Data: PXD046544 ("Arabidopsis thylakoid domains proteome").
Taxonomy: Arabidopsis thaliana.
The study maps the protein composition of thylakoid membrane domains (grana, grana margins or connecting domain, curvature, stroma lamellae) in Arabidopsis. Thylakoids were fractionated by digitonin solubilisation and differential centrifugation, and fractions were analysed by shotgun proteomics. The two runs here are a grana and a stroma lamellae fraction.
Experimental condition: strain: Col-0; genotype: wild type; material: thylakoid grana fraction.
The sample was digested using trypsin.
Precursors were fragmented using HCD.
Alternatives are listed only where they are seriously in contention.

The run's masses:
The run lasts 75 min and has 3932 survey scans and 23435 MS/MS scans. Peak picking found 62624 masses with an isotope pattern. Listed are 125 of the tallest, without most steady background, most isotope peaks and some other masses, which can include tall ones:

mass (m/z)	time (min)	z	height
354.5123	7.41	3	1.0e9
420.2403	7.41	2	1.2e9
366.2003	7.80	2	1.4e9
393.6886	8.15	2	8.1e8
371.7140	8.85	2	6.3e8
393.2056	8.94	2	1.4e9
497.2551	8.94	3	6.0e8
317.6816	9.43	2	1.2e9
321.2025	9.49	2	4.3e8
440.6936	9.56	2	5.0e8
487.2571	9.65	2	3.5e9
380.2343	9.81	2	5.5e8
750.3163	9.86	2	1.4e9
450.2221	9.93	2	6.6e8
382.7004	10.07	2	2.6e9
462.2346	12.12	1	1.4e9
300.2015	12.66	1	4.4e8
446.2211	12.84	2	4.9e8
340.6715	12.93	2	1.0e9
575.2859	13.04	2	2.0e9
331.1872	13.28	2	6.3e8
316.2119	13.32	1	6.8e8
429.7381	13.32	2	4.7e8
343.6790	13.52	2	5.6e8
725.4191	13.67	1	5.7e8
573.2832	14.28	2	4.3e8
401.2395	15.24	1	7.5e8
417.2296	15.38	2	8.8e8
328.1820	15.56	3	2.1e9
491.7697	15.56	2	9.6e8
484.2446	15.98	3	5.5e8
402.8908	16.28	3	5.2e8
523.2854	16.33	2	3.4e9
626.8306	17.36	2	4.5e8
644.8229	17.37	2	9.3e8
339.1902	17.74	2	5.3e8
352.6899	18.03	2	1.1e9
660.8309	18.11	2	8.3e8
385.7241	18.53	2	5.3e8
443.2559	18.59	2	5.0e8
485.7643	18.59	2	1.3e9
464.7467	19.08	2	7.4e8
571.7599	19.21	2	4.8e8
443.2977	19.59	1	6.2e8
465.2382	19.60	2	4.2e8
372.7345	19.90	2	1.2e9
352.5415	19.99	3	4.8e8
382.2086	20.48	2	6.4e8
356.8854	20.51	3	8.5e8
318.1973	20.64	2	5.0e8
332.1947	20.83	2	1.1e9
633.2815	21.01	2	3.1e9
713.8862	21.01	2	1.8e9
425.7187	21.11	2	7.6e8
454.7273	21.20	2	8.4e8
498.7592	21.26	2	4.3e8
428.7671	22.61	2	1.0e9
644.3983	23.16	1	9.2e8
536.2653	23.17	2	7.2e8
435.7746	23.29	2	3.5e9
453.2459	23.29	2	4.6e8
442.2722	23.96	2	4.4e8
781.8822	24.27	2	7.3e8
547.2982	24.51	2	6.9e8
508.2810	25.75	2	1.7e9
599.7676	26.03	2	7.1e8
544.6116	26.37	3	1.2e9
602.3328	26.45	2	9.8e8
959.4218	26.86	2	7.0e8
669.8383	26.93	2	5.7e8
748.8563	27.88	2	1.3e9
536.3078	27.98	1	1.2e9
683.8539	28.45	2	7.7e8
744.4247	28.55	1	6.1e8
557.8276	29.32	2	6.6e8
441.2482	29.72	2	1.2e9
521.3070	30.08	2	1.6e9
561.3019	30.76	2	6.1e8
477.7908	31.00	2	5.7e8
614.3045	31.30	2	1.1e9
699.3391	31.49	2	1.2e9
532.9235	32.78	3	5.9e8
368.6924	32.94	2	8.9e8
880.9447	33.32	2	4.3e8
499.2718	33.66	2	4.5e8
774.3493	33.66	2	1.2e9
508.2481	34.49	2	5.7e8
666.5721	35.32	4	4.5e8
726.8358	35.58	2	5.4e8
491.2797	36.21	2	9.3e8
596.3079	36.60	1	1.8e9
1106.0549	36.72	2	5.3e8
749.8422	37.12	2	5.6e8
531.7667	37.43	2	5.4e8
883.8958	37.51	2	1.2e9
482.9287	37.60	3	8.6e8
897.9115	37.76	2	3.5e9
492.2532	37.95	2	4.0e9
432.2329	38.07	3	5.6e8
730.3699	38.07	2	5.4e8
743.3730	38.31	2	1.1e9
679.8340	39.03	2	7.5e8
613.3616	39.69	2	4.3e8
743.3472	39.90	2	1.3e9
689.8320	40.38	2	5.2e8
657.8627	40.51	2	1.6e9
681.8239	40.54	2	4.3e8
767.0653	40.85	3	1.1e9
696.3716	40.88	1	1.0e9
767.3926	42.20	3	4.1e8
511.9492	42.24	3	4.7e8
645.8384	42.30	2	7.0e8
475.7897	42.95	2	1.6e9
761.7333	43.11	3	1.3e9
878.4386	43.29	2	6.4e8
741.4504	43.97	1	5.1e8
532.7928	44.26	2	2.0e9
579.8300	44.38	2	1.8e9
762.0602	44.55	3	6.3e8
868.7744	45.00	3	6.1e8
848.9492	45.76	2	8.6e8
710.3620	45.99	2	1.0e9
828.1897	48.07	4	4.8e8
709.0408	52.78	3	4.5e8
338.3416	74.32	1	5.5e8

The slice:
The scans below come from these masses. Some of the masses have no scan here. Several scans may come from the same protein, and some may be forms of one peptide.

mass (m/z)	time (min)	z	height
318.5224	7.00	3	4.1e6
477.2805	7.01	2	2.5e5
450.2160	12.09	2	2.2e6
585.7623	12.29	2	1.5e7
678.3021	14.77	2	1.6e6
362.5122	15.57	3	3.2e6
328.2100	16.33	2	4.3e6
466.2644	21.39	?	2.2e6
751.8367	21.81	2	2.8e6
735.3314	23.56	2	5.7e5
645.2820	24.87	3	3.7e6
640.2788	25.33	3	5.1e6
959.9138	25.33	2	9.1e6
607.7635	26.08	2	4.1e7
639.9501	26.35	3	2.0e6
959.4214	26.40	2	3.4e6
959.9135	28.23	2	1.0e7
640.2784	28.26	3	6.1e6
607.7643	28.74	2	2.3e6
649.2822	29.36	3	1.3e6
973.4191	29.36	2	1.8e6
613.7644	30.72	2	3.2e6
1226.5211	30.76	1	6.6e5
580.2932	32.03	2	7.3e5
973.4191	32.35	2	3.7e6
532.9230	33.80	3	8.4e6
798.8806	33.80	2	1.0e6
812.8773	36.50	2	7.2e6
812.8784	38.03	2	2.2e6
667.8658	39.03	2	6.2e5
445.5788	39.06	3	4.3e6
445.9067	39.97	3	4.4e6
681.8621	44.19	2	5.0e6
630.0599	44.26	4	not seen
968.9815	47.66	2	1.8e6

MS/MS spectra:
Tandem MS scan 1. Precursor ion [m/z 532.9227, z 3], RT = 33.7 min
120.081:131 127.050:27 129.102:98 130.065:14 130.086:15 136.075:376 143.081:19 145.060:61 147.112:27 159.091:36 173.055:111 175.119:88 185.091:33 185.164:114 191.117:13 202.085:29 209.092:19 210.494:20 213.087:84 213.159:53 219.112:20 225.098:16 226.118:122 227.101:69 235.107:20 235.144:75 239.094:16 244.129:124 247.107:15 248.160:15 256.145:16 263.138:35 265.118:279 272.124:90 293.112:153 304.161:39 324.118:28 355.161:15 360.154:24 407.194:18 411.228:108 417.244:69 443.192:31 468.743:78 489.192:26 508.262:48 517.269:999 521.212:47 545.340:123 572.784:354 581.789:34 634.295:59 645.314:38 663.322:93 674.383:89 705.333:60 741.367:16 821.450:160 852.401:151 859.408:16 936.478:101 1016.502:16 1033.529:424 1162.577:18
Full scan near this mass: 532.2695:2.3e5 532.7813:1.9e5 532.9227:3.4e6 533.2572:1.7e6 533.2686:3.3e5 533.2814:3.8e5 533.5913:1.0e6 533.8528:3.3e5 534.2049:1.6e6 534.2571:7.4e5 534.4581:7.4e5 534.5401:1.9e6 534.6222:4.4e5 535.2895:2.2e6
Identified fragments:
175.119  y1 +R
304.161  y2 +E
417.244  y3 +L
545.340  y4 +K
674.383  y5 +E
821.450  y6 +F
411.228  y6 2+
936.478  y7 +D
468.743  y7 2+
1033.529  y8 +P
517.269  y8 2+
1162.577  y9 +E
581.789  y9 2+
663.322  y10 2+ +Y
741.367  y12 2+ +GV
173.055  b2 +DG
272.124  b3 +V
1016.502  y8-NH3
508.262  y8-H2O 2+
572.784  y9-H2O 2+
145.060  a2
244.129  a3
185.091  int PD-CO
209.092  int EP-H2O
213.087  int PD
227.101  int EP
235.144  int VY-CO
263.138  int VY
265.118  int YE-CO
293.112  int YE
360.154  int PDF
120.081  imm. F
136.075  imm. Y
Leading candidate: DGVYEPDFEKLER, probability 99%
From: Chlorophyll a-b binding protein, chloroplastic (AN1_LOCUS1714, A0A654EA44)

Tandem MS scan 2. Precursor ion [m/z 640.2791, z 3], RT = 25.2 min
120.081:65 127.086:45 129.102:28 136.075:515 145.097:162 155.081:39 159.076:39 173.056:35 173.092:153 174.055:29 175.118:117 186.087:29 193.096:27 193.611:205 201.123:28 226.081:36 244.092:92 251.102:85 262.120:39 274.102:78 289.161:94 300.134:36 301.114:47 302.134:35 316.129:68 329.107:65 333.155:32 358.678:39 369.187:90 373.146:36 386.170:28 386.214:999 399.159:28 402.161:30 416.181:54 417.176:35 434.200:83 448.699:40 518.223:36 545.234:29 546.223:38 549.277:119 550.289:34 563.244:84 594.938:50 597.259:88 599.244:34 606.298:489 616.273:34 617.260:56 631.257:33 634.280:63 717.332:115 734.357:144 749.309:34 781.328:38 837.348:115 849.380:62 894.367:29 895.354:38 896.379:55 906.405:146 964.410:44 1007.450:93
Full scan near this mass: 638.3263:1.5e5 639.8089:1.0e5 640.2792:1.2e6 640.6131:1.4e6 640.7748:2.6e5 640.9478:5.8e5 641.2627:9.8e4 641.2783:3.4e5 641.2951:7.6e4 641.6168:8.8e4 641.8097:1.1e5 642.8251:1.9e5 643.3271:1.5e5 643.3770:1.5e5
Identified fragments:
175.118  y1 +R
289.161  y3 +GG
386.214  y4 +P
193.611  y4 2+
549.277  y5 +Y
606.298  y6 +G
734.357  y7 +Q
849.380  y8 +D
906.405  y9 +G
1007.450  y10 +T
173.092  b2 +TA
302.134  b3 +E
416.181  b4 +N
563.244  b5 +F
634.280  b6 +A
749.309  b7 +N[Deamidated]
369.187  y4-NH3
717.332  y7-NH3
155.081  b2-H2O
545.234  b5-H2O
546.223  b5-NH3
616.273  b6-H2O
617.260  b6-NH3
894.367  b8-H2O
145.097  a2
159.076  int TG
173.056  int GD
186.087  int QG
226.081  int EN-H2O
244.092  int EN
262.120  int NF
274.102  int TGD
301.114  int GDQ
333.155  int NFA
402.161  int TGDQ
120.081  imm. F
136.075  imm. Y
Leading candidate: TAENFAN[Deamidated]YTGDQGYPGGR, probability 99%
From: Chlorophyll a-b binding protein, chloroplastic (AN1_LOCUS1714, A0A654EA44)

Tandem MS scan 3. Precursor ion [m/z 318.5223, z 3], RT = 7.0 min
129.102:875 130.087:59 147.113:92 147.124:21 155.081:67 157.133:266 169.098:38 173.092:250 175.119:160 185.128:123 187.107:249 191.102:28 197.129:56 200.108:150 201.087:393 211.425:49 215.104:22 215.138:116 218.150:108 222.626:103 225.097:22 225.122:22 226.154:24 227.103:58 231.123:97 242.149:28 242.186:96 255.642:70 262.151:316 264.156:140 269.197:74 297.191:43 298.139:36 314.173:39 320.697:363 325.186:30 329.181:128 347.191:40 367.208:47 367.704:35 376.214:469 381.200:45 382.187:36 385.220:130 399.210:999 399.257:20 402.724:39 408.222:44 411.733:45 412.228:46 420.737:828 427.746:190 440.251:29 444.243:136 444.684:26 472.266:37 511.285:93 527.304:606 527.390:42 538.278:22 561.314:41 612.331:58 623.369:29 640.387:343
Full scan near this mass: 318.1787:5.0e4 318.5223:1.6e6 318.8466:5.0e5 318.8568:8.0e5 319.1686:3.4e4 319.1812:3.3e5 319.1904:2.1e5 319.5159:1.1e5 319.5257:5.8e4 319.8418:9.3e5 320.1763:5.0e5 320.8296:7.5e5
Identified fragments:
175.119  y1 +R
262.151  y2 +S
399.210  y3 +H
200.108  y3 2+
527.304  y4 +K
264.156  y4 2+
640.387  y5 +I
320.697  y5 2+
385.220  y6 2+ +E
420.737  y7 2+ +A
185.128  b2 +LA
314.173  b3 +E
381.200  y3-H2O
382.187  y3-NH3
191.102  y3-H2O 2+
255.642  y4-NH3 2+
376.214  y6-H2O 2+
411.733  y7-H2O 2+
412.228  y7-NH3 2+
157.133  a2
173.092  int AE-CO
201.087  int AE
225.097  int HS
242.186  int IK
Leading candidate: LAEIKHSR, probability 99%
From: Chlorophyll a-b binding protein, chloroplastic (AN1_LOCUS1714, A0A654EA44)

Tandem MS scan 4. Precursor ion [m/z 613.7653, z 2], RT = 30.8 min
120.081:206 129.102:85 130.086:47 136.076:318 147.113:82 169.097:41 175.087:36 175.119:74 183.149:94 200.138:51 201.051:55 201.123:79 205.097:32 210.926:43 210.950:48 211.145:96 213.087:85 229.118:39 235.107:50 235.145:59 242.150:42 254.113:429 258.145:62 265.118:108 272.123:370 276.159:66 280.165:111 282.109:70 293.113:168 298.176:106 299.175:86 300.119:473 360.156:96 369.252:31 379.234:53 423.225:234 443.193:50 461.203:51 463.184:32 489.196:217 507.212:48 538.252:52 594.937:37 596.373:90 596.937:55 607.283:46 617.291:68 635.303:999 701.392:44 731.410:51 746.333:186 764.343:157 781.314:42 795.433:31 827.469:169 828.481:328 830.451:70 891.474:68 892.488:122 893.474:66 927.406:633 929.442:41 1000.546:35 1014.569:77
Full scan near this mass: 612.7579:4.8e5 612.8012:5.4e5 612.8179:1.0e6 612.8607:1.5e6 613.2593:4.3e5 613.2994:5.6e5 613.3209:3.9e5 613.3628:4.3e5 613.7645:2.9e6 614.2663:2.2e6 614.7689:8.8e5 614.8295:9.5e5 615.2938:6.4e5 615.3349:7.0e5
Identified fragments:
147.113  y1 +K
276.159  y2 +E
423.225  y3 +F
538.252  y4 +D
635.303  y5 +P
764.343  y6 +E
927.406  y7 +Y
201.051  b2 +[Formyl]-DG
300.119  b3 +V
463.184  b4 +Y
129.102  y1-H2O
130.086  y1-NH3
258.145  y2-H2O
617.291  y5-H2O
746.333  y6-H2O
282.109  b3-H2O
272.123  a3
213.087  int PD
265.118  int YE-CO
293.113  int YE
360.156  int PDF
489.196  int EPDF
120.081  imm. F
136.076  imm. Y
Leading candidate: [Formyl]-DGVYEPDFEK, probability 85%
From: Chlorophyll a-b binding protein, chloroplastic (AN1_LOCUS1714, A0A654EA44)

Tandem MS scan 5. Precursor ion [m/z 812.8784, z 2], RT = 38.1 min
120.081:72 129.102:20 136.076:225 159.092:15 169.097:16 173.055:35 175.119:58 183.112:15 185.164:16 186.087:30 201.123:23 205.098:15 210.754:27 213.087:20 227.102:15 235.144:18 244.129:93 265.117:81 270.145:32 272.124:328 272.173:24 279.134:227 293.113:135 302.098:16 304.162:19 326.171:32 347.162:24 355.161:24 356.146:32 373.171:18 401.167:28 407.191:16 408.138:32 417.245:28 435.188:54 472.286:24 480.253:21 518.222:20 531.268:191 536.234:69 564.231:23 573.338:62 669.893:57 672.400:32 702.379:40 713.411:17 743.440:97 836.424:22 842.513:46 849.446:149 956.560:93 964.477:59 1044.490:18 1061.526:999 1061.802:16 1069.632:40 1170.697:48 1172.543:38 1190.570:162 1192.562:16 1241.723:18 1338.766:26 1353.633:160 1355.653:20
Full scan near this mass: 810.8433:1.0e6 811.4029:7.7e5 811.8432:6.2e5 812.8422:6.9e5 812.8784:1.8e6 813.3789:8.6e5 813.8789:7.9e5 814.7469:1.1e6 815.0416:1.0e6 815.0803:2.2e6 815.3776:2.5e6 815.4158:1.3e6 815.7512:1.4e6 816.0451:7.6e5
Against scan 1, this peptide measures about 28.00 Da heavier. Recurring here: scan 1's b2, b3, y1, y2 and y3. Moved by the same mass: that scan's y4 to 573.338, y5 to 702.379, y6 to 849.446, y7 to 964.477, y8 to 1061.526.
Identified fragments:
175.119  y1 +R
304.162  y2 +E
417.245  y3 +L
573.338  y4 +K[Formyl]
702.379  y5 +E
849.446  y6 +F
964.477  y7 +D
1061.526  y8 +P
531.268  y8 2+
1190.570  y9 +E
1353.633  y10 +Y
173.055  b2 +DG
272.124  b3 +V
435.188  b4 +Y
564.231  b5 +E
244.129  a3
407.191  a4
536.234  a5
213.087  int PD
227.102  int EP
265.117  int YE-CO
293.113  int YE
120.081  imm. F
136.076  imm. Y
Leading candidate: DGVYEPDFEK[Formyl]LER, probability 90%
From: Chlorophyll a-b binding protein, chloroplastic (AN1_LOCUS1714, A0A654EA44)

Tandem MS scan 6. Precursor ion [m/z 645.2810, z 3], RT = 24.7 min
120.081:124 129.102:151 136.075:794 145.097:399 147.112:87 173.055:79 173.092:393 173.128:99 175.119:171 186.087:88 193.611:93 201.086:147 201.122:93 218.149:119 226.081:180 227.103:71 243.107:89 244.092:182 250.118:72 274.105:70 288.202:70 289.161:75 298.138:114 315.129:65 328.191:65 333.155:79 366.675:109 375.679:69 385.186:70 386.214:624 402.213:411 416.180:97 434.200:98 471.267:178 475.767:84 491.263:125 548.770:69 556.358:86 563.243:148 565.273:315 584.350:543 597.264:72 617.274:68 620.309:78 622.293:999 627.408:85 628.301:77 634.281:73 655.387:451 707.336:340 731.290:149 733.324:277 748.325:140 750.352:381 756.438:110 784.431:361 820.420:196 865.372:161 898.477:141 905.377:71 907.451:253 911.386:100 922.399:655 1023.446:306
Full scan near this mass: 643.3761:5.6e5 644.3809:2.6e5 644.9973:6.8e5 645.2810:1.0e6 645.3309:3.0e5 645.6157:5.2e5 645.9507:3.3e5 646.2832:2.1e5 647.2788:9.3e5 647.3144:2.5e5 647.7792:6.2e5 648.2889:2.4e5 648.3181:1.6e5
Against scan 2, the neutral mass is about 15.01 Da heavier. The peaks in common include that scan's b2, b4, b5, b6, y1 and y3.
Identified fragments:
175.119  y1 +R
289.161  y3 +GG
402.213  y4 +P[Oxidation]
565.273  y5 +Y
622.293  y6 +G
750.352  y7 +Q
375.679  y7 2+
865.372  y8 +D
922.399  y9 +G
1023.446  y10 +T
173.092  b2 +TA
416.180  b4 +EN
563.243  b5 +F
634.281  b6 +A
748.325  b7 +N
911.386  b8 +Y
385.186  y4-NH3
733.324  y7-NH3
905.377  y9-NH3
731.290  b7-NH3
145.097  a2
173.055  int GD
186.087  int AN
201.086  int AE
226.081  int EN-H2O
244.092  int EN
274.105  int TGD
315.129  int AEN
333.155  int NFA
120.081  imm. F
136.075  imm. Y
Leading candidate: TAENFANYTGDQGYP[Oxidation]GGR, probability 70%
From: Chlorophyll a-b binding protein, chloroplastic (AN1_LOCUS1714, A0A654EA44), if the peptide is right

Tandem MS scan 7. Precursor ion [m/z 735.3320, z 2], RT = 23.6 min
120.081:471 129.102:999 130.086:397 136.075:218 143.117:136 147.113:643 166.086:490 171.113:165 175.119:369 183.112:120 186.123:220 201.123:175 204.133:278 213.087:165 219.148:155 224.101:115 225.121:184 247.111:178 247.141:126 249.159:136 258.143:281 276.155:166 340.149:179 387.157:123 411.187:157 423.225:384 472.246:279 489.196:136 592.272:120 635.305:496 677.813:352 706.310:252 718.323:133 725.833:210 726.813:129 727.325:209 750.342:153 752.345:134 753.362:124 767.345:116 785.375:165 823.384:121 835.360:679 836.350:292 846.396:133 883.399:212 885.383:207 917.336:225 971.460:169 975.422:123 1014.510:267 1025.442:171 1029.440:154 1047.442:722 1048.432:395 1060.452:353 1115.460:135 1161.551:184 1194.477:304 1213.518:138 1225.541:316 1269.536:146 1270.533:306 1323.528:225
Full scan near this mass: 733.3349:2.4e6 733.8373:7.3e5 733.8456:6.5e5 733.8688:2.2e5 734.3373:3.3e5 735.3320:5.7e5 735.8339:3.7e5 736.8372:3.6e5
Relative to scan 4, this peptide measures about 243.13 Da heavier. Recurring here: that scan's y1, y2, y3 and y5. Moved by the same mass: that scan's b4 to 706.310 (b6 here).
Identified fragments:
147.113  y1 +K
276.155  y2 +E
423.225  y3 +F
635.305  y5 +PD
677.813  y11 2+
387.157  b3 +N[Deamidated]RD
706.310  b6 +GVY
835.360  b7 +E
1047.442  b9 +PD
1323.528  b11 +FE
129.102  y1-H2O
130.086  y1-NH3
258.143  y2-H2O
1029.440  b9-H2O
726.813  precursor-NH3 2+
489.196  int EPDF
120.081  imm. F
136.075  imm. Y
Leading candidate: N[Deamidated]RDGVYEPDFEK, probability 98%
From: Chlorophyll a-b binding protein, chloroplastic (AN1_LOCUS1714, A0A654EA44)

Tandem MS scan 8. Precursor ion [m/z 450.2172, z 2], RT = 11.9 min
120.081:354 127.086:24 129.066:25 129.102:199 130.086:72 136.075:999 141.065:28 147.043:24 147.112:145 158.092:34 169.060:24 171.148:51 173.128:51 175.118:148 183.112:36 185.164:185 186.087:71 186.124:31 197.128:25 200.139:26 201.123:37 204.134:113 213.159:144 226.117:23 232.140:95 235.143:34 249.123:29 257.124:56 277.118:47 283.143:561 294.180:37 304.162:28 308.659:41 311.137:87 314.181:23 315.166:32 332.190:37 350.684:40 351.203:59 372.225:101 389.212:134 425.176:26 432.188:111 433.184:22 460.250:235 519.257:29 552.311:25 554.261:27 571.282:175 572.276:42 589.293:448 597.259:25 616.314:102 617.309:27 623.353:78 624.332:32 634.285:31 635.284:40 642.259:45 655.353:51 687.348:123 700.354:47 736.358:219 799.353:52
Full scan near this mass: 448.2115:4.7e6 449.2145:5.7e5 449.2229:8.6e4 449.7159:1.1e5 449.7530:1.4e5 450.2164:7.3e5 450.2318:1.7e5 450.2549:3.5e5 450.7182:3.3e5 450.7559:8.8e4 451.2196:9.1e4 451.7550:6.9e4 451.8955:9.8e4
Identified fragments:
147.112  y1 +K
204.134  y2 +G
332.190  y3 +Q
389.212  y4 +G
460.250  y5 +A
589.293  y6 +E
736.358  y7 +F
311.137  b2 +YF
129.102  y1-H2O
130.086  y1-NH3
186.124  y2-H2O
314.181  y3-H2O
315.166  y3-NH3
571.282  y6-H2O
283.143  a2
129.066  int AG
158.092  int GQ-CO
186.087  int GQ
249.123  int FE-CO
257.124  int AGQ
277.118  int FE
120.081  imm. F
136.075  imm. Y
Leading candidate: YFEAGQGK, probability 99%
From: Chlorophyll a-b binding protein, chloroplastic (AN1_LOCUS1714, A0A654EA44)

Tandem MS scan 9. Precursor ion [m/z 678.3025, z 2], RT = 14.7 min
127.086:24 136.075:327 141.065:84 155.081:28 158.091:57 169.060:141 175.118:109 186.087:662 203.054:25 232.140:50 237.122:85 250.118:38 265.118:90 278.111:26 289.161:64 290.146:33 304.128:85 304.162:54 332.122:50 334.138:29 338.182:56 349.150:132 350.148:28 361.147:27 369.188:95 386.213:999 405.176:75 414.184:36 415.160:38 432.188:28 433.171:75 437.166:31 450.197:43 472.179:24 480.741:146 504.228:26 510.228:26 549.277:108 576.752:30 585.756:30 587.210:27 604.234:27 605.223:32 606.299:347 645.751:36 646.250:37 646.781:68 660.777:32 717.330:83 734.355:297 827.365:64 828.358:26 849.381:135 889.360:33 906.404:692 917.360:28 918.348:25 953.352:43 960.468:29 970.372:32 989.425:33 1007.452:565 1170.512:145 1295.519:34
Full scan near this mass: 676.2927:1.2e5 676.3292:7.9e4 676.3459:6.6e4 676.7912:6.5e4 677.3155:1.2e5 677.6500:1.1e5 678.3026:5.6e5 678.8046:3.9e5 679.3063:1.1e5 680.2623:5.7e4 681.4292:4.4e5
Compared with scan 2, the neutral mass is about 563.23 Da lighter. Shared peaks include that scan's y3, y4, y5, y6, y7, y8, y9 and y10. Moved by the same mass: scan 2's b7 to 186.087 (b2 here).
Identified fragments:
175.118  y1 +R
232.140  y2 +G
289.161  y3 +G
386.213  y4 +P
549.277  y5 +Y
606.299  y6 +G
734.355  y7 +Q
849.381  y8 +D
906.404  y9 +G
1007.452  y10 +T
504.228  y10 2+
1170.512  y11 +Y
585.756  y11 2+
186.087  b2 +AN
349.150  b3 +Y
450.197  b4 +T
369.188  y4-NH3
717.330  y7-NH3
576.752  y11-H2O 2+
169.060  b2-NH3
332.122  b3-NH3
432.188  b4-H2O
433.171  b4-NH3
604.234  b6-H2O
605.223  b6-NH3
953.352  b9-NH3
158.091  a2
127.086  int PG-CO
155.081  int PG
237.122  int YT-CO
250.118  int NY-CO
265.118  int YT
278.111  int NY
437.166  int YTGD
136.075  imm. Y
Leading candidate: ANYTGDQGYPGGR, probability 99%
From: Chlorophyll a-b binding protein, chloroplastic (AN1_LOCUS1714, A0A654EA44)

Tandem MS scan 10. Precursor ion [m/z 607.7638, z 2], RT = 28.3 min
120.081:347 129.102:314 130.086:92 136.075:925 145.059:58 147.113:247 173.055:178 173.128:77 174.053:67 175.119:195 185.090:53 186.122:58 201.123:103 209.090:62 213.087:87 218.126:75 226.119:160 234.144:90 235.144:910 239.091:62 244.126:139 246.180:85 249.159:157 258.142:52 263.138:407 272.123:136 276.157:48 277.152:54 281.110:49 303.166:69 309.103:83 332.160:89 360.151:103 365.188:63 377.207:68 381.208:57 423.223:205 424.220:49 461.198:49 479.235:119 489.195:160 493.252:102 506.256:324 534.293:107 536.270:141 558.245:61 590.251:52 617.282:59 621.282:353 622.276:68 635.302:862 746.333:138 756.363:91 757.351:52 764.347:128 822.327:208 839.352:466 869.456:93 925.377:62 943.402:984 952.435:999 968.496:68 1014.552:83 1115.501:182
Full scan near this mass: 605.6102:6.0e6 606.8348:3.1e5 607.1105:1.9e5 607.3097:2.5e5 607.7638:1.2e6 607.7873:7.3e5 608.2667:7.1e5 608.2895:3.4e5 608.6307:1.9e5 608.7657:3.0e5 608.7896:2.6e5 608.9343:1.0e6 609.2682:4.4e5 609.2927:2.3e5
Identified fragments: no assignments
Leading candidate: unassigned

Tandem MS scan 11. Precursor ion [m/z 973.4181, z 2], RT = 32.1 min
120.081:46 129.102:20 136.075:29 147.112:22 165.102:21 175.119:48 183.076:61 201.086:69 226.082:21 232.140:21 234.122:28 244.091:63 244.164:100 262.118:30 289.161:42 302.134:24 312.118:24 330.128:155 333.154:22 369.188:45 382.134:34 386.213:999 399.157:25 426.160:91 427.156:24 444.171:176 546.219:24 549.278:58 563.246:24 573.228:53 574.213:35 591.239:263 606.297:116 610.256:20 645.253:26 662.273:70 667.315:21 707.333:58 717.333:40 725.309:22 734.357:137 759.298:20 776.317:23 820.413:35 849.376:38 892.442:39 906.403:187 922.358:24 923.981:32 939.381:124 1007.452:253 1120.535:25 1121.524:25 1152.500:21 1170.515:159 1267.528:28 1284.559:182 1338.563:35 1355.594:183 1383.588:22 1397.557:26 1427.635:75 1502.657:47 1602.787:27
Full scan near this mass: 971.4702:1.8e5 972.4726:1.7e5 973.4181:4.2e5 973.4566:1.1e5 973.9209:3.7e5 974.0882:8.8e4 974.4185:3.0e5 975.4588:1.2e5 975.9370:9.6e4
Relative to scan 2, this peptide measures about 27.01 Da heavier. Recurring here: scan 2's y3, y4, y5, y6, y7, y8, y9 and y10. Moved by the same mass: scan 2's b7 to 776.317.
Identified fragments:
175.119  y1 +R
232.140  y2 +G
289.161  y3 +G
386.213  y4 +P
549.278  y5 +Y
606.297  y6 +G
734.357  y7 +Q
849.376  y8 +D
906.403  y9 +G
1007.452  y10 +T
1170.515  y11 +Y
1284.559  y12 +N
1355.594  y13 +A
1502.657  y14 +F
201.086  b2 +T[Formyl]A
330.128  b3 +E
444.171  b4 +N
591.239  b5 +F
662.273  b6 +A
776.317  b7 +N
939.381  b8 +Y
1397.557  b13
369.188  y4-NH3
717.333  y7-NH3
1152.500  y11-H2O
1267.528  y12-NH3
1338.563  y13-NH3
183.076  b2-H2O
312.118  b3-H2O
426.160  b4-H2O
573.228  b5-H2O
574.213  b5-NH3
645.253  b6-NH3
759.298  b7-NH3
922.358  b8-NH3
302.134  a3
563.246  a5
226.082  int EN-H2O
234.122  int NF-CO
244.091  int EN
262.118  int NF
333.154  int NFA
120.081  imm. F
136.075  imm. Y
Leading candidate: T[Formyl]AENFANYTGDQGYPGGR, probability 60%; alternatively [Formyl]-TAENFANYTGDQGYPGGR, probability 25%
Same sequence; the site is what is uncertain.
From: Chlorophyll a-b binding protein, chloroplastic (AN1_LOCUS1714, A0A654EA44)

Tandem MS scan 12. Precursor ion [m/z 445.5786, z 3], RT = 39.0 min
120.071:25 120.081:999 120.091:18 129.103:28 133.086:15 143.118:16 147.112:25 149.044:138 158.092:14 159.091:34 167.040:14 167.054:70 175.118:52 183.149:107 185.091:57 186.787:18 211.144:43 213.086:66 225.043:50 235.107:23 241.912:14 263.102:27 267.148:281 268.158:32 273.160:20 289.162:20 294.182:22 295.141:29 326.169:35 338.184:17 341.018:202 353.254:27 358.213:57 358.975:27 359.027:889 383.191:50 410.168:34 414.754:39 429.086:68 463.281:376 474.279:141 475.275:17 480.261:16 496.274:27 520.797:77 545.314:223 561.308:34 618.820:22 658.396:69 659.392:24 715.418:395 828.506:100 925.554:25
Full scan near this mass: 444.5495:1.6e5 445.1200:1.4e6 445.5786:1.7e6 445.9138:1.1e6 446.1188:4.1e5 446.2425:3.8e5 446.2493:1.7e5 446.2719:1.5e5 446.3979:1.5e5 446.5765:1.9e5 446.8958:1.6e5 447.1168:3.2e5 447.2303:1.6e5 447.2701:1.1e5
Identified fragments:
175.118  y1 +R
289.162  y2 +N
474.279  y4 +GK
545.314  y5 +A
273.160  y5 2+
658.396  y6 +L
715.418  y7 +G
358.213  y7 2+
828.506  y8 +L
414.754  y8 2+
925.554  y9 +P
463.281  y9 2+
520.797  y10 2+ +D
295.141  b2 +FF
410.168  b3 +D
158.092  y1-NH3
267.148  a2
183.149  int PL-CO
185.091  int DP-CO
211.144  int PL
213.086  int DP
235.107  int FD-CO
263.102  int FD
326.169  int DPL
383.191  int DPLG
120.081  imm. F
Leading candidate: FFDPLGLAGKNR, probability 99%
From: Chlorophyll a-b binding protein, chloroplastic (AN1_LOCUS1714, A0A654EA44)

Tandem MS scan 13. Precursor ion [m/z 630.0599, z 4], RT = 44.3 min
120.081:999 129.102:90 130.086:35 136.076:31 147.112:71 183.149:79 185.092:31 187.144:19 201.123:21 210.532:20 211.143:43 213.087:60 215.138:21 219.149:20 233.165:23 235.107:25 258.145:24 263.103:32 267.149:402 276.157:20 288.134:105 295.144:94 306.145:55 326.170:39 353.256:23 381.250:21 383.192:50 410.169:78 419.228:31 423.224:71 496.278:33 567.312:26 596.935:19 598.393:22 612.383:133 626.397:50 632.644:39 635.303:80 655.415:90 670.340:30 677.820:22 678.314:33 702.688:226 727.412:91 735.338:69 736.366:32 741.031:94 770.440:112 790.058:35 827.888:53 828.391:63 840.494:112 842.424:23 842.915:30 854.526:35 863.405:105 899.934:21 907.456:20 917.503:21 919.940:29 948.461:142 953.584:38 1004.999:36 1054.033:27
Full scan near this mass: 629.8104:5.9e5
Identified fragments:
147.112  y1 +K
276.157  y2 +E
423.224  y3 +F
635.303  y5 +PD
677.820  y11 2+
735.338  y12 2+ +N[Deamidated]
827.888  y14 2+ +GK
863.405  y15 2+ +A
919.940  y16 2+ +L
948.461  y17 2+ +G
632.644  y17 3+
1004.999  y18 2+ +L
670.340  y18 3+
702.688  y19 3+ +P
741.031  y20 3+ +D
790.058  y21 3+ +F
295.144  b2 +FF
410.169  b3 +D
129.102  y1-H2O
130.086  y1-NH3
258.145  y2-H2O
736.366  b14-H2O 2+
267.149  a2
183.149  int PL-CO
185.092  int DP-CO
211.143  int PL
213.087  int DP
235.107  int FD-CO
263.103  int FD
326.170  int DPL
381.250  int PLGL
383.192  int DPLG
120.081  imm. F
136.076  imm. Y
828.391  y14 2+ M+1
Leading candidate: FFDPLGLAGKN[Deamidated]RDGVYEPDFEK isolated at M+2, probability 80%
From: Chlorophyll a-b binding protein, chloroplastic (AN1_LOCUS1714, A0A654EA44), if the peptide is right

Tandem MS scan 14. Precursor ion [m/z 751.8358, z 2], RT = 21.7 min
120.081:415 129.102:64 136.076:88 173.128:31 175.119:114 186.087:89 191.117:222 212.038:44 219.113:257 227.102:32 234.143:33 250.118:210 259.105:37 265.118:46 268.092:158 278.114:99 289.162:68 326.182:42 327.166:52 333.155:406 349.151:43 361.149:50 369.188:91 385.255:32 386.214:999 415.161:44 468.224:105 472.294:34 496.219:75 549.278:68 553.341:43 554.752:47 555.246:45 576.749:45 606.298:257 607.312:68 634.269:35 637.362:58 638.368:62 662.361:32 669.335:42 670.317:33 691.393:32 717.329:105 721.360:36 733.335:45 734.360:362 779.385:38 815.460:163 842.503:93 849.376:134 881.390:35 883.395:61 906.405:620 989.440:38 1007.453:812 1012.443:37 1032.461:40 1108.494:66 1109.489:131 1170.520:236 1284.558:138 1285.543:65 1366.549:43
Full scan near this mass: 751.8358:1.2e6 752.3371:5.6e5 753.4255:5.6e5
Against scan 9, the neutral mass is about 147.07 Da heavier. The peaks in common include that scan's y4, y5, y6, y7, y8, y9, y10 and y11. Shifted by that mass: scan 9's b2 to 333.155 (b3 here), b3 to 496.219 (b4 here).
Identified fragments:
175.119  y1 +R
289.162  y3 +GG
386.214  y4 +P
549.278  y5 +Y
606.298  y6 +G
734.360  y7 +Q
849.376  y8 +D
906.405  y9 +G
1007.453  y10 +T
1170.520  y11 +Y
1284.558  y12 +N
219.113  b2 +FA
333.155  b3 +N
496.219  b4 +Y
369.188  y4-NH3
717.329  y7-NH3
989.440  y10-H2O
634.269  y12-NH3 2+
191.117  a2
468.224  a4
186.087  int AN
250.118  int NY-CO
265.118  int YT
278.114  int NY
349.151  int ANY
120.081  imm. F
136.076  imm. Y
Leading candidate: FANYTGDQGYPGGR, probability 99%
From: Chlorophyll a-b binding protein, chloroplastic (AN1_LOCUS1714, A0A654EA44)

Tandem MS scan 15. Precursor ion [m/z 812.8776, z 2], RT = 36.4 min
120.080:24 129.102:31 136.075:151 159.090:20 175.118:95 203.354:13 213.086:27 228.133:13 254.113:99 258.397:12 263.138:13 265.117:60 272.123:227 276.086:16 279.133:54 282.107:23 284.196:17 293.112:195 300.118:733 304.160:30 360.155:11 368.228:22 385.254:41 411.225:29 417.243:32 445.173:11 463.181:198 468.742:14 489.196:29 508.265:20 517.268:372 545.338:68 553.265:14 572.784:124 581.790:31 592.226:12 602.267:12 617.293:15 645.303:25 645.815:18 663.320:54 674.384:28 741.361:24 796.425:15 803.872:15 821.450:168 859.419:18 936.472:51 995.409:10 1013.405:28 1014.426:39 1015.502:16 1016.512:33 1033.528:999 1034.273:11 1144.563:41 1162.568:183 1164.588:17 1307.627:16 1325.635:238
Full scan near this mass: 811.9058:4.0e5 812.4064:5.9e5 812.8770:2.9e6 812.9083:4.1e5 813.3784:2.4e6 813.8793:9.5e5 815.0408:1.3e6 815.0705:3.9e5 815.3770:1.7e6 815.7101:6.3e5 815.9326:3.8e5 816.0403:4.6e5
The same precursor as scan 5, but 2 min earlier. A modification may sit on another residue here, which would move the fragments between the two sites. Recurring here: scan 5's y1, y2 and y3.
Identified fragments:
175.118  y1 +R
304.160  y2 +E
417.243  y3 +L
545.338  y4 +K
674.384  y5 +E
821.450  y6 +F
411.225  y6 2+
936.472  y7 +D
468.742  y7 2+
1033.528  y8 +P
517.268  y8 2+
1162.568  y9 +E
581.790  y9 2+
1325.635  y10 +Y
663.320  y10 2+
741.361  y12 2+ +GV
300.118  b3 +[Formyl]-DGV
463.181  b4 +Y
592.226  b5 +E
508.265  y8-H2O 2+
1144.563  y9-H2O
572.784  y9-H2O 2+
1307.627  y10-H2O
282.107  b3-H2O
445.173  b4-H2O
272.123  a3
803.872  precursor-H2O 2+
213.086  int PD
263.138  int VY
265.117  int YE-CO
293.112  int YE
360.155  int PDF
489.196  int EPDF
617.293  int PDFEK
120.080  imm. F
136.075  imm. Y
Leading candidate: [Formyl]-DGVYEPDFEKLER, probability 90%
From: Chlorophyll a-b binding protein, chloroplastic (AN1_LOCUS1714, A0A654EA44)

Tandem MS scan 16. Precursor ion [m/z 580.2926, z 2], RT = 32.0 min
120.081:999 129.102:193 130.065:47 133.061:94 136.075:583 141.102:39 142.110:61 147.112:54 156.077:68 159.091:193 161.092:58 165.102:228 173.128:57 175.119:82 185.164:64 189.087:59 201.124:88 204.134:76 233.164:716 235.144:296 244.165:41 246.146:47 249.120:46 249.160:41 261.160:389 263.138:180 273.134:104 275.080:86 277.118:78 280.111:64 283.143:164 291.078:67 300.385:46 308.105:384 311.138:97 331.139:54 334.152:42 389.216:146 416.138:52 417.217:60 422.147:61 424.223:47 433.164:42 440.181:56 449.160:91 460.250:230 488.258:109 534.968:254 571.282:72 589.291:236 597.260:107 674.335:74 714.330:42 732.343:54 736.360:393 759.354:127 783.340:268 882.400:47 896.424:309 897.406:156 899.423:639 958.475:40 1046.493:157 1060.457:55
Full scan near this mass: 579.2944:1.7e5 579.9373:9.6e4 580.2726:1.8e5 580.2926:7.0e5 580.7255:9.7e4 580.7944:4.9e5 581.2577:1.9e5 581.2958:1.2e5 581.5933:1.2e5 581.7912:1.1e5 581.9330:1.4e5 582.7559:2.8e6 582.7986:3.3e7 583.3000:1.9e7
Against scan 8, the neutral mass is about 260.15 Da heavier. Recurring here: that scan's y1, y2, y4, y5, y6 and y7.
Identified fragments:
147.112  y1 +K
204.134  y2 +G
389.216  y4 +GQ
460.250  y5 +A
589.291  y6 +E
736.360  y7 +F
899.423  y8 +Y
1046.493  y9 +F
261.160  b2 +IF
424.223  b3 +Y
129.102  y1-H2O
882.400  y8-NH3
233.164  a2
277.118  int FE
283.143  int FY-CO
311.138  int FY
440.181  int YFE
120.081  imm. F
136.075  imm. Y
Leading candidate: IFYFEAGQGK, probability 99%
From: Chlorophyll a-b binding protein, chloroplastic (AN1_LOCUS1714, A0A654EA44)

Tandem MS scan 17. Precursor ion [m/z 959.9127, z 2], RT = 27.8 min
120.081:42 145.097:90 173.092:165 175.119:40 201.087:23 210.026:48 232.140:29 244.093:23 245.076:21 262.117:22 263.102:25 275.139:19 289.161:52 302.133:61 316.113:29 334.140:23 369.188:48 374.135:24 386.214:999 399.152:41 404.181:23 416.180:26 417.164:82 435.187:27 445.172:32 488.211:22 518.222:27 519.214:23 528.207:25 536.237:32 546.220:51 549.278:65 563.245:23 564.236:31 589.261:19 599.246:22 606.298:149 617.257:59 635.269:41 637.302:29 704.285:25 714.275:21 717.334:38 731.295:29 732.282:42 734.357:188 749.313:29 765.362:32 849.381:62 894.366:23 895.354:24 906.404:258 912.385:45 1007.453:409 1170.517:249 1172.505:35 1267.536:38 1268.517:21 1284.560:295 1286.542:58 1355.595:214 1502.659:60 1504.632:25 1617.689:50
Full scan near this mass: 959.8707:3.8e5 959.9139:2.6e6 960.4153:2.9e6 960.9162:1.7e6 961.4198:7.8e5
The same neutral mass as scan 2, at another charge, but 3 min later. A modification may sit on another residue here, which would move the fragments between the two sites. Shared peaks include scan 2's y3, y4, y5, y6, y7, y8, y9 and y10.
Identified fragments:
175.119  y1 +R
232.140  y2 +G
289.161  y3 +G
386.214  y4 +P
549.278  y5 +Y
606.298  y6 +G
734.357  y7 +Q
849.381  y8 +D
906.404  y9 +G
1007.453  y10 +T
1170.517  y11 +Y
1284.560  y12 +N
1355.595  y13 +A
1502.659  y14 +F
1617.689  y15 +N[Deamidated]
173.092  b2 +TA
302.133  b3 +E
417.164  b4 +N[Deamidated]
635.269  b6 +FA
749.313  b7 +N
369.188  y4-NH3
717.334  y7-NH3
1267.536  y12-NH3
399.152  b4-H2O
546.220  b5-H2O
617.257  b6-H2O
731.295  b7-H2O
732.282  b7-NH3
894.366  b8-H2O
145.097  a2
201.087  int AE
244.093  int DQ
245.076  int EN[Deamidated]
263.102  int N[Deamidated]F
316.113  int AEN[Deamidated]
334.140  int N[Deamidated]FA
120.081  imm. F
Leading candidate: TAEN[Deamidated]FANYTGDQGYPGGR, probability 99%
From: Chlorophyll a-b binding protein, chloroplastic (AN1_LOCUS1714, A0A654EA44)

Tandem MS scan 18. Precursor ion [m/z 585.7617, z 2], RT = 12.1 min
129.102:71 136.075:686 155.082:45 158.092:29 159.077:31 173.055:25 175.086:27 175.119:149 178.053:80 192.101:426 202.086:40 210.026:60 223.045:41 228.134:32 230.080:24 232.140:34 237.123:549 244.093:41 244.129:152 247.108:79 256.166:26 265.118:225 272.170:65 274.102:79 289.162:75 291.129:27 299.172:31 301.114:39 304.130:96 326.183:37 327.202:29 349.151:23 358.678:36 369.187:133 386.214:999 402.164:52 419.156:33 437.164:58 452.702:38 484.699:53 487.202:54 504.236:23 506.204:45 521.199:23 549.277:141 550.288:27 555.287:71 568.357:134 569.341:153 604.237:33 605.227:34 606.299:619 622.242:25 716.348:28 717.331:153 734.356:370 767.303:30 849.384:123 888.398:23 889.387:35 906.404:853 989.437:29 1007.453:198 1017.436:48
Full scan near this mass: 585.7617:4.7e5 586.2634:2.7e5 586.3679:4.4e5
Compared with scan 9, this peptide measures about 185.08 Da lighter. Shared peaks include scan 9's y3, y4, y5, y6, y7, y8, y9 and y10. Moved by the same mass: scan 9's b4 to 265.118 (b2 here).
Identified fragments:
175.119  y1 +R
232.140  y2 +G
289.162  y3 +G
386.214  y4 +P
549.277  y5 +Y
606.299  y6 +G
734.356  y7 +Q
849.384  y8 +D
906.404  y9 +G
1007.453  y10 +T
265.118  b2 +YT
437.164  b4 +GD
622.242  b6 +QG
158.092  y1-NH3
369.187  y4-NH3
717.331  y7-NH3
888.398  y9-H2O
889.387  y9-NH3
989.437  y10-H2O
247.108  b2-H2O
304.130  b3-H2O
419.156  b4-H2O
604.237  b6-H2O
767.303  b7-H2O
237.123  a2
155.082  int PG
159.077  int TG
173.055  int GD
244.093  int DQ
274.102  int TGD
301.114  int GDQ
349.151  int QGY
402.164  int TGDQ
136.075  imm. Y
Leading candidate: YTGDQGYPGGR, probability 99%
From: Chlorophyll a-b binding protein, chloroplastic (AN1_LOCUS1714, A0A654EA44)

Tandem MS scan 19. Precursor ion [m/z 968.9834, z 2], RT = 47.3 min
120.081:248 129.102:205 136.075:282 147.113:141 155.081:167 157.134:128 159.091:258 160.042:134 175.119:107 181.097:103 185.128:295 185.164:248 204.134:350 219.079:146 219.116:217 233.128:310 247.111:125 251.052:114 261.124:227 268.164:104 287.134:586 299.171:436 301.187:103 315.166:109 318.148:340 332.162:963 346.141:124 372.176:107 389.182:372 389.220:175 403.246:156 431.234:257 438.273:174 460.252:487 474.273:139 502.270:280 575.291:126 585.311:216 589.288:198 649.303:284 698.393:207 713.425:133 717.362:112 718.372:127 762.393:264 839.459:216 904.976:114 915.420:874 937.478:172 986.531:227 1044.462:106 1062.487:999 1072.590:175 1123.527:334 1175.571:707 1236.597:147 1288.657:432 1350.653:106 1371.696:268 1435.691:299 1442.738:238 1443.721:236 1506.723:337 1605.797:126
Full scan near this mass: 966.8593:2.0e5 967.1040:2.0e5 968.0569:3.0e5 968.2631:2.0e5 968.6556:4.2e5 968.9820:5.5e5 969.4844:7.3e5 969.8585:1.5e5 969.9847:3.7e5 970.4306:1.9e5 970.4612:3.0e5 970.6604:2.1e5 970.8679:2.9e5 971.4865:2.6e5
Against scan 16, this peptide measures about 777.38 Da heavier. The peaks in common include scan 16's y1, y2, y4, y5 and y6.
Identified fragments:
147.113  y1 +K
204.134  y2 +G
389.220  y4 +GQ
460.252  y5 +A
589.288  y6 +E
1435.691  y12
1506.723  y13 +A
185.128  b2 +LA
332.162  b3 +M[Oxidation]
431.234  b4 +V
502.270  b5 +A
129.102  y1-H2O
315.166  y3-NH3
268.164  b3-CH4SO
438.273  b5-CH4SO
157.134  a2
474.273  a5
318.148  int AM[Oxidation]V
389.182  int AM[Oxidation]VA
120.081  imm. F
136.075  imm. Y
Leading candidate: LAM[Oxidation]VAM[Dioxidation]LIFYFEAGQGK, probability 85%
From: Chlorophyll a-b binding protein, chloroplastic (AN1_LOCUS1714, A0A654EA44)

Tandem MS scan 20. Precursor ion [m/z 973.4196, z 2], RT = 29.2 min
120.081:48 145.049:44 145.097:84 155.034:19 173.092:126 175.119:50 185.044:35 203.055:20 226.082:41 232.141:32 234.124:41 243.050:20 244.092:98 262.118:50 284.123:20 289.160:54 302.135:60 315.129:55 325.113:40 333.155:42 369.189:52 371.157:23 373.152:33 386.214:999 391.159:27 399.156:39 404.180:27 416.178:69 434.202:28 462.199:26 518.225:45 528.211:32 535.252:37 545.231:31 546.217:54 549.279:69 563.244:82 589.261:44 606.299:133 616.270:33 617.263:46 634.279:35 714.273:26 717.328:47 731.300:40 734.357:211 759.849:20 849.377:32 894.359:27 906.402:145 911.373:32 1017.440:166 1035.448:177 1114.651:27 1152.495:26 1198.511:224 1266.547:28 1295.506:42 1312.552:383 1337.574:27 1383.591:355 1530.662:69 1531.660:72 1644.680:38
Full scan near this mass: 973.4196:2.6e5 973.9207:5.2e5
Compared with scan 2, this peptide measures about 27.01 Da heavier. Shared peaks include scan 2's y1, y3, y4, y5, y6, y7, y8 and y9.
Identified fragments:
175.119  y1 +R
232.141  y2 +G
289.160  y3 +G
386.214  y4 +P
549.279  y5 +Y
606.299  y6 +G
734.357  y7 +Q
849.377  y8 +D
906.402  y9 +G
1035.448  y10 +T[Formyl]
518.225  y10 2+
1198.511  y11 +Y
1312.552  y12 +N
1383.591  y13 +A
1530.662  y14 +F
1644.680  y15 +N
173.092  b2 +TA
302.135  b3 +E
416.178  b4 +N
563.244  b5 +F
634.279  b6 +A
911.373  b8 +NY
369.189  y4-NH3
717.328  y7-NH3
1017.440  y10-H2O
1295.506  y12-NH3
284.123  b3-H2O
399.156  b4-NH3
545.231  b5-H2O
546.217  b5-NH3
616.270  b6-H2O
617.263  b6-NH3
731.300  b7-NH3
894.359  b8-NH3
145.097  a2
535.252  a5
226.082  int EN-H2O
234.124  int NF-CO
244.092  int EN
262.118  int NF
315.129  int AEN
333.155  int NFA
373.152  int ENF-H2O
391.159  int ENF
462.199  int AENF
120.081  imm. F
1531.660  y14 M+1
Leading candidate: TAENFANYT[Formyl]GDQGYPGGR, probability 90%
From: Chlorophyll a-b binding protein, chloroplastic (AN1_LOCUS1714, A0A654EA44)

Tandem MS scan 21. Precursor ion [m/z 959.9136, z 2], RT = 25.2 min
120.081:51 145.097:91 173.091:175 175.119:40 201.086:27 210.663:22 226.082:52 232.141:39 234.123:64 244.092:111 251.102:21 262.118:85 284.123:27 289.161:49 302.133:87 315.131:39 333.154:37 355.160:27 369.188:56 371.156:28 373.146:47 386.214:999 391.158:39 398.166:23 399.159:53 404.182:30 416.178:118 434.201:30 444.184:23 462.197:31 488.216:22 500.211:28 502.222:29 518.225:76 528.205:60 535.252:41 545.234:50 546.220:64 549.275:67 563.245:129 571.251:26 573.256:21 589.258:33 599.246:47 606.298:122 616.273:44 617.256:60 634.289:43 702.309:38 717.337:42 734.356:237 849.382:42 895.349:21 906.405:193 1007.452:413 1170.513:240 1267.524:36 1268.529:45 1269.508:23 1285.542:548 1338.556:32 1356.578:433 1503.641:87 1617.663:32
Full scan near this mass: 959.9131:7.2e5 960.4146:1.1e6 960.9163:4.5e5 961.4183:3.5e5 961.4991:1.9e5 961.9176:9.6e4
Same precursor as scan 17, but 3 min earlier. A modification may sit on another residue here, which would move the fragments between the two sites. The peaks in common include scan 17's y4, y5, y6, y7, y8, y9, y10 and y11.
Identified fragments:
175.119  y1 +R
232.141  y2 +G
289.161  y3 +G
386.214  y4 +P
549.275  y5 +Y
606.298  y6 +G
734.356  y7 +Q
849.382  y8 +D
906.405  y9 +G
1007.452  y10 +T
1170.513  y11 +Y
1285.542  y12 +N[Deamidated]
1356.578  y13 +A
1503.641  y14 +F
173.091  b2 +TA
302.133  b3 +E
416.178  b4 +N
563.245  b5 +F
369.188  y4-NH3
1267.524  y12-H2O
1338.556  y13-H2O
284.123  b3-H2O
398.166  b4-H2O
545.234  b5-H2O
546.220  b5-NH3
616.273  b6-H2O
617.256  b6-NH3
895.349  b8-NH3
145.097  a2
535.252  a5
201.086  int AE
226.082  int EN-H2O
234.123  int NF-CO
244.092  int EN
262.118  int NF
315.131  int AEN
333.154  int NFA
391.158  int ENF
462.197  int AENF
120.081  imm. F
1268.529  y12-H2O M+1
Leading candidate: TAENFAN[Deamidated]YTGDQGYPGGR, probability 99%
From: Chlorophyll a-b binding protein, chloroplastic (AN1_LOCUS1714, A0A654EA44)

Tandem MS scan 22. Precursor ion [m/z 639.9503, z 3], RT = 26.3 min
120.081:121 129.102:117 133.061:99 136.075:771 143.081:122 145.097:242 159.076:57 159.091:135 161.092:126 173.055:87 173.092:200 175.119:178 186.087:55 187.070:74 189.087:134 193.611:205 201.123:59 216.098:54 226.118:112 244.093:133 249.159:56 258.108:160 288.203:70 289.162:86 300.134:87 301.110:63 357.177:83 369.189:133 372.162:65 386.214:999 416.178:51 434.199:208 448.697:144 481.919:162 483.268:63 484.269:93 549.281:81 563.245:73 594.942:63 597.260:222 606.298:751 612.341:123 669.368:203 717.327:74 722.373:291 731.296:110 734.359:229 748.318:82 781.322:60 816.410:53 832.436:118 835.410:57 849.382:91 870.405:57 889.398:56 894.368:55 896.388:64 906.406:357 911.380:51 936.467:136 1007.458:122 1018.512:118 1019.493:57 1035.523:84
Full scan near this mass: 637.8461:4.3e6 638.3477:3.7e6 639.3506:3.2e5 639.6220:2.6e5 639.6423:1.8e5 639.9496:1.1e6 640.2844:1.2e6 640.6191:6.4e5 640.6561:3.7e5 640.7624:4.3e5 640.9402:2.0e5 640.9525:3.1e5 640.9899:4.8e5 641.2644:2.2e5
Against scan 17, this peptide measures about 0.98 Da lighter. Recurring here: that scan's y3, y4, y5, y6, y7, y8, y9 and y10. Moved by the same mass: scan 17's b4 to 416.178, b7 to 748.318.
Identified fragments:
175.119  y1 +R
289.162  y3 +GG
386.214  y4 +P
193.611  y4 2+
549.281  y5 +Y
606.298  y6 +G
734.359  y7 +Q
849.382  y8 +D
906.406  y9 +G
1007.458  y10 +T
173.092  b2 +TA
416.178  b4 +EN
563.245  b5 +F
748.318  b7 +AN
911.380  b8 +Y
369.189  y4-NH3
717.327  y7-NH3
731.296  b7-NH3
894.368  b8-NH3
145.097  a2
159.076  int TG
173.055  int GD
186.087  int AN
216.098  int EN-CO
244.093  int EN
120.081  imm. F
136.075  imm. Y
Leading candidate: TAENFANYTGDQGYPGGR, probability 99%
From: Chlorophyll a-b binding protein, chloroplastic (AN1_LOCUS1714, A0A654EA44)

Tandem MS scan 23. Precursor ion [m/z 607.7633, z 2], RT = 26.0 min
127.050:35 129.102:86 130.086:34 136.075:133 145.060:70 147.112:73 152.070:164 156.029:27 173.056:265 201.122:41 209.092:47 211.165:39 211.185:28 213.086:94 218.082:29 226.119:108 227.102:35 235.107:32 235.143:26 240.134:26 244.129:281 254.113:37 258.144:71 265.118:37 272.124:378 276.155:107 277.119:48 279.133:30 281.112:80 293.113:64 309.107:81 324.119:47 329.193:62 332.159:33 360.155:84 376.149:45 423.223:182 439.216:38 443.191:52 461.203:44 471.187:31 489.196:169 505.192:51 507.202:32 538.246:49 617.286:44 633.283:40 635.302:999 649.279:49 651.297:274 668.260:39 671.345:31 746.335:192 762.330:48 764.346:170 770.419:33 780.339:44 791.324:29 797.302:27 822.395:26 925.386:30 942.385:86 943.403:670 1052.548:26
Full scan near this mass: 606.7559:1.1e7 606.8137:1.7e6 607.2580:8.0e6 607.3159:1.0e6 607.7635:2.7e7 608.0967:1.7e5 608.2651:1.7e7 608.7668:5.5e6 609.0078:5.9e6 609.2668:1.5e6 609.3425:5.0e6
Against scan 4, the neutral mass is about 12.00 Da lighter. Recurring here: that scan's y1, y2, y3 and y4.
Identified fragments:
147.112  y1 +K
276.155  y2 +E
423.223  y3 +F
538.246  y4 +D
651.297  y5 +P[Oxidation]
780.339  y6 +E
943.403  y7 +Y
173.056  b2 +DG
272.124  b3 +V
129.102  y1-H2O
130.086  y1-NH3
258.144  y2-H2O
633.283  y5-H2O
762.330  y6-H2O
925.386  y7-H2O
254.113  b3-H2O
145.060  a2
244.129  a3
265.118  int YE-CO
277.119  int FE
293.113  int YE
376.149  int P[Oxidation]DF
505.192  int EP[Oxidation]DF
136.075  imm. Y
Leading candidate: DGVYEP[Oxidation]DFEK, probability 60%
From: Chlorophyll a-b binding protein, chloroplastic (AN1_LOCUS1714, A0A654EA44), if the peptide is right

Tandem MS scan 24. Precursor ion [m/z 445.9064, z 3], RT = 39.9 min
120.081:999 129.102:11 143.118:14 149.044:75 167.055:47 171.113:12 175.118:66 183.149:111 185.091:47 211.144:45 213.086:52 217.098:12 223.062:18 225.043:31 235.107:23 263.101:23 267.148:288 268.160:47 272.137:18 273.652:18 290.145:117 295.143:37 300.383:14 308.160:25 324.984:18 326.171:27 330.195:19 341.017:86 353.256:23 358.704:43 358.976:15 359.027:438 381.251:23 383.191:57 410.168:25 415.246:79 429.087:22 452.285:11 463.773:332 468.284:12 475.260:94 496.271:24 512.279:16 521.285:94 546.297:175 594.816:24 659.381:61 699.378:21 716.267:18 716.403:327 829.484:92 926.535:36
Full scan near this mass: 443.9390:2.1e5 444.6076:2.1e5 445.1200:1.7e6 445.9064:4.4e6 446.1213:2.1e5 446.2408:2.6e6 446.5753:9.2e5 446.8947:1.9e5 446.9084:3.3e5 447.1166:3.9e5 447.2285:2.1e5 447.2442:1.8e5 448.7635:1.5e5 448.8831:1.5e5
Compared with scan 12, this peptide measures about 0.98 Da heavier. Shared peaks include that scan's b2, b3 and y1. Moved by the same mass, divided by the ion's charge: that scan's y2 to 290.145, y4 to 475.260, y5 to 546.297, y5 2+ to 273.652, y6 to 659.381.
Identified fragments:
175.118  y1 +R
290.145  y2 +N[Deamidated]
475.260  y4 +GK
546.297  y5 +A
273.652  y5 2+
659.381  y6 +L
330.195  y6 2+
716.403  y7 +G
358.704  y7 2+
829.484  y8 +L
415.246  y8 2+
926.535  y9 +P
463.773  y9 2+
521.285  y10 2+ +D
594.816  y11 2+ +F
295.143  b2 +FF
410.168  b3 +D
272.137  y2-H2O
699.378  y7-NH3
512.279  y10-H2O 2+
267.148  a2
143.118  int LG-CO
171.113  int LG
183.149  int PL-CO
185.091  int DP-CO
211.144  int PL
213.086  int DP
235.107  int FD-CO
263.101  int FD
326.171  int DPL
381.251  int PLGL
383.191  int DPLG
452.285  int PLGLA
120.081  imm. F
Leading candidate: FFDPLGLAGKN[Deamidated]R, probability 99%
From: Chlorophyll a-b binding protein, chloroplastic (AN1_LOCUS1714, A0A654EA44)

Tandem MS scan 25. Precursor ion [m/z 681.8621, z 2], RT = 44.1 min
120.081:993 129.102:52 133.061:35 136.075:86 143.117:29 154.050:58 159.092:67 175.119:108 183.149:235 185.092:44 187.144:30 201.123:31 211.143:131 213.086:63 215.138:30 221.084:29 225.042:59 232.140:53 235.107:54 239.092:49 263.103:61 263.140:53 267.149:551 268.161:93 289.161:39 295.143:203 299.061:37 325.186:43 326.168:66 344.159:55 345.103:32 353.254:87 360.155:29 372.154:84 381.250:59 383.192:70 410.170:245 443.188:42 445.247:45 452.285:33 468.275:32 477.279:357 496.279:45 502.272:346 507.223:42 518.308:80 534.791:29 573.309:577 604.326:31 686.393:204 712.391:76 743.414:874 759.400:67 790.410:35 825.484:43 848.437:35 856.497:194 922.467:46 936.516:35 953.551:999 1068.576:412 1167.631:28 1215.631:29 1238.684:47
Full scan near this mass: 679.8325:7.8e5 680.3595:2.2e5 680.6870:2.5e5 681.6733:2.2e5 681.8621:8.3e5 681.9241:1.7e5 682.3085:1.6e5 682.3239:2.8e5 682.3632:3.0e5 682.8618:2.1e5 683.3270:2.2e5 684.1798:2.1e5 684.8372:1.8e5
Compared with scan 12, the neutral mass is about 28.00 Da heavier. Shared peaks include that scan's b2, b3, y1 and y2. Moved by the same mass: scan 12's y4 to 502.272, y5 to 573.309, y6 to 686.393, y7 to 743.414, y8 to 856.497.
Identified fragments:
175.119  y1 +R
289.161  y2 +N
445.247  y3 +K[Formyl]
502.272  y4 +G
573.309  y5 +A
686.393  y6 +L
743.414  y7 +G
856.497  y8 +L
953.551  y9 +P
477.279  y9 2+
1068.576  y10 +D
534.791  y10 2+
295.143  b2 +FF
410.170  b3 +D
507.223  b4 +P
790.410  b7 +LGL
936.516  y9-NH3
267.149  a2
183.149  int PL-CO
185.092  int DP-CO
211.143  int PL
213.086  int DP
235.107  int FD-CO
263.103  int FD
326.168  int DPL
360.155  int FDP
381.250  int PLGL
383.192  int DPLG
452.285  int PLGLA
120.081  imm. F
Leading candidate: FFDPLGLAGK[Formyl]NR, probability 90%
From: Chlorophyll a-b binding protein, chloroplastic (AN1_LOCUS1714, A0A654EA44)

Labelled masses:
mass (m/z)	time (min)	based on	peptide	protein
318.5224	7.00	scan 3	LAEIKHSR	Chlorophyll a-b binding protein, chloroplastic (A0A654EA44)
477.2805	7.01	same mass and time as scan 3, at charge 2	LAEIKHSR	Chlorophyll a-b binding protein, chloroplastic (A0A654EA44)
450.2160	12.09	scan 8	YFEAGQGK	Chlorophyll a-b binding protein, chloroplastic (A0A654EA44)
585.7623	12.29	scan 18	YTGDQGYPGGR	Chlorophyll a-b binding protein, chloroplastic (A0A654EA44)
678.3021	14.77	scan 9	ANYTGDQGYPGGR	Chlorophyll a-b binding protein, chloroplastic (A0A654EA44)
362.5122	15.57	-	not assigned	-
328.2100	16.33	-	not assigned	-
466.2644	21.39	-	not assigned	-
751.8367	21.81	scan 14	FANYTGDQGYPGGR	Chlorophyll a-b binding protein, chloroplastic (A0A654EA44)
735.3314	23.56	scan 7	N[Deamidated]RDGVYEPDFEK	Chlorophyll a-b binding protein, chloroplastic (A0A654EA44)
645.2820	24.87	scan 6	TAENFANYTGDQGYP[Oxidation]GGR (uncertain)	Chlorophyll a-b binding protein, chloroplastic (A0A654EA44), if the peptide is right
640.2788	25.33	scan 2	TAENFAN[Deamidated]YTGDQGYPGGR	Chlorophyll a-b binding protein, chloroplastic (A0A654EA44)
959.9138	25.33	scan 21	TAENFAN[Deamidated]YTGDQGYPGGR	Chlorophyll a-b binding protein, chloroplastic (A0A654EA44)
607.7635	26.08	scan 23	DGVYEP[Oxidation]DFEK (uncertain)	Chlorophyll a-b binding protein, chloroplastic (A0A654EA44), if the peptide is right
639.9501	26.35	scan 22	TAENFANYTGDQGYPGGR	Chlorophyll a-b binding protein, chloroplastic (A0A654EA44)
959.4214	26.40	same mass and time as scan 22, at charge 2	TAENFANYTGDQGYPGGR	Chlorophyll a-b binding protein, chloroplastic (A0A654EA44)
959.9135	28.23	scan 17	TAEN[Deamidated]FANYTGDQGYPGGR	Chlorophyll a-b binding protein, chloroplastic (A0A654EA44)
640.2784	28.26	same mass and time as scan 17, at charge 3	TAEN[Deamidated]FANYTGDQGYPGGR	Chlorophyll a-b binding protein, chloroplastic (A0A654EA44)
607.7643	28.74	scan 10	not assigned	-
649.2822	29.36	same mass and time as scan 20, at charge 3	TAENFANYT[Formyl]GDQGYPGGR	Chlorophyll a-b binding protein, chloroplastic (A0A654EA44)
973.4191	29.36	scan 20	TAENFANYT[Formyl]GDQGYPGGR	Chlorophyll a-b binding protein, chloroplastic (A0A654EA44)
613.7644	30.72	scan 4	[Formyl]-DGVYEPDFEK	Chlorophyll a-b binding protein, chloroplastic (A0A654EA44)
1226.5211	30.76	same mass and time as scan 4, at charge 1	[Formyl]-DGVYEPDFEK	Chlorophyll a-b binding protein, chloroplastic (A0A654EA44)
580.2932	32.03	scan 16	IFYFEAGQGK	Chlorophyll a-b binding protein, chloroplastic (A0A654EA44)
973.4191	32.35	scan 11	T[Formyl]AENFANYTGDQGYPGGR (site uncertain)	Chlorophyll a-b binding protein, chloroplastic (A0A654EA44)
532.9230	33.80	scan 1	DGVYEPDFEKLER	Chlorophyll a-b binding protein, chloroplastic (A0A654EA44)
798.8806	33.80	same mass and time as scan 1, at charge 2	DGVYEPDFEKLER	Chlorophyll a-b binding protein, chloroplastic (A0A654EA44)
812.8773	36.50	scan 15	[Formyl]-DGVYEPDFEKLER	Chlorophyll a-b binding protein, chloroplastic (A0A654EA44)
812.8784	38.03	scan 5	DGVYEPDFEK[Formyl]LER	Chlorophyll a-b binding protein, chloroplastic (A0A654EA44)
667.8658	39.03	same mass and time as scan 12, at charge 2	FFDPLGLAGKNR	Chlorophyll a-b binding protein, chloroplastic (A0A654EA44)
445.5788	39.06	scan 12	FFDPLGLAGKNR	Chlorophyll a-b binding protein, chloroplastic (A0A654EA44)
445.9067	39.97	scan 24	FFDPLGLAGKN[Deamidated]R	Chlorophyll a-b binding protein, chloroplastic (A0A654EA44)
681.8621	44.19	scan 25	FFDPLGLAGK[Formyl]NR	Chlorophyll a-b binding protein, chloroplastic (A0A654EA44)
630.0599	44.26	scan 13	FFDPLGLAGKN[Deamidated]RDGVYEPDFEK isolated at M+2 (uncertain)	Chlorophyll a-b binding protein, chloroplastic (A0A654EA44), if the peptide is right
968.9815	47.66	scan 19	LAM[Oxidation]VAM[Dioxidation]LIFYFEAGQGK	Chlorophyll a-b binding protein, chloroplastic (A0A654EA44)

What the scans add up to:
- Scans 1, 2, 3, 4, 5, 7, 8, 9, 11, 12, 14, 15, 16, 17, 18, 19, 20, 21, 22, 24 and 25: 12 peptides of Chlorophyll a-b binding protein, chloroplastic (AN1_LOCUS1714, A0A654EA44). These scans cover residues 181-223 and 226-250 of its 258 residues. Scans 6, 13 and 23 may belong here too.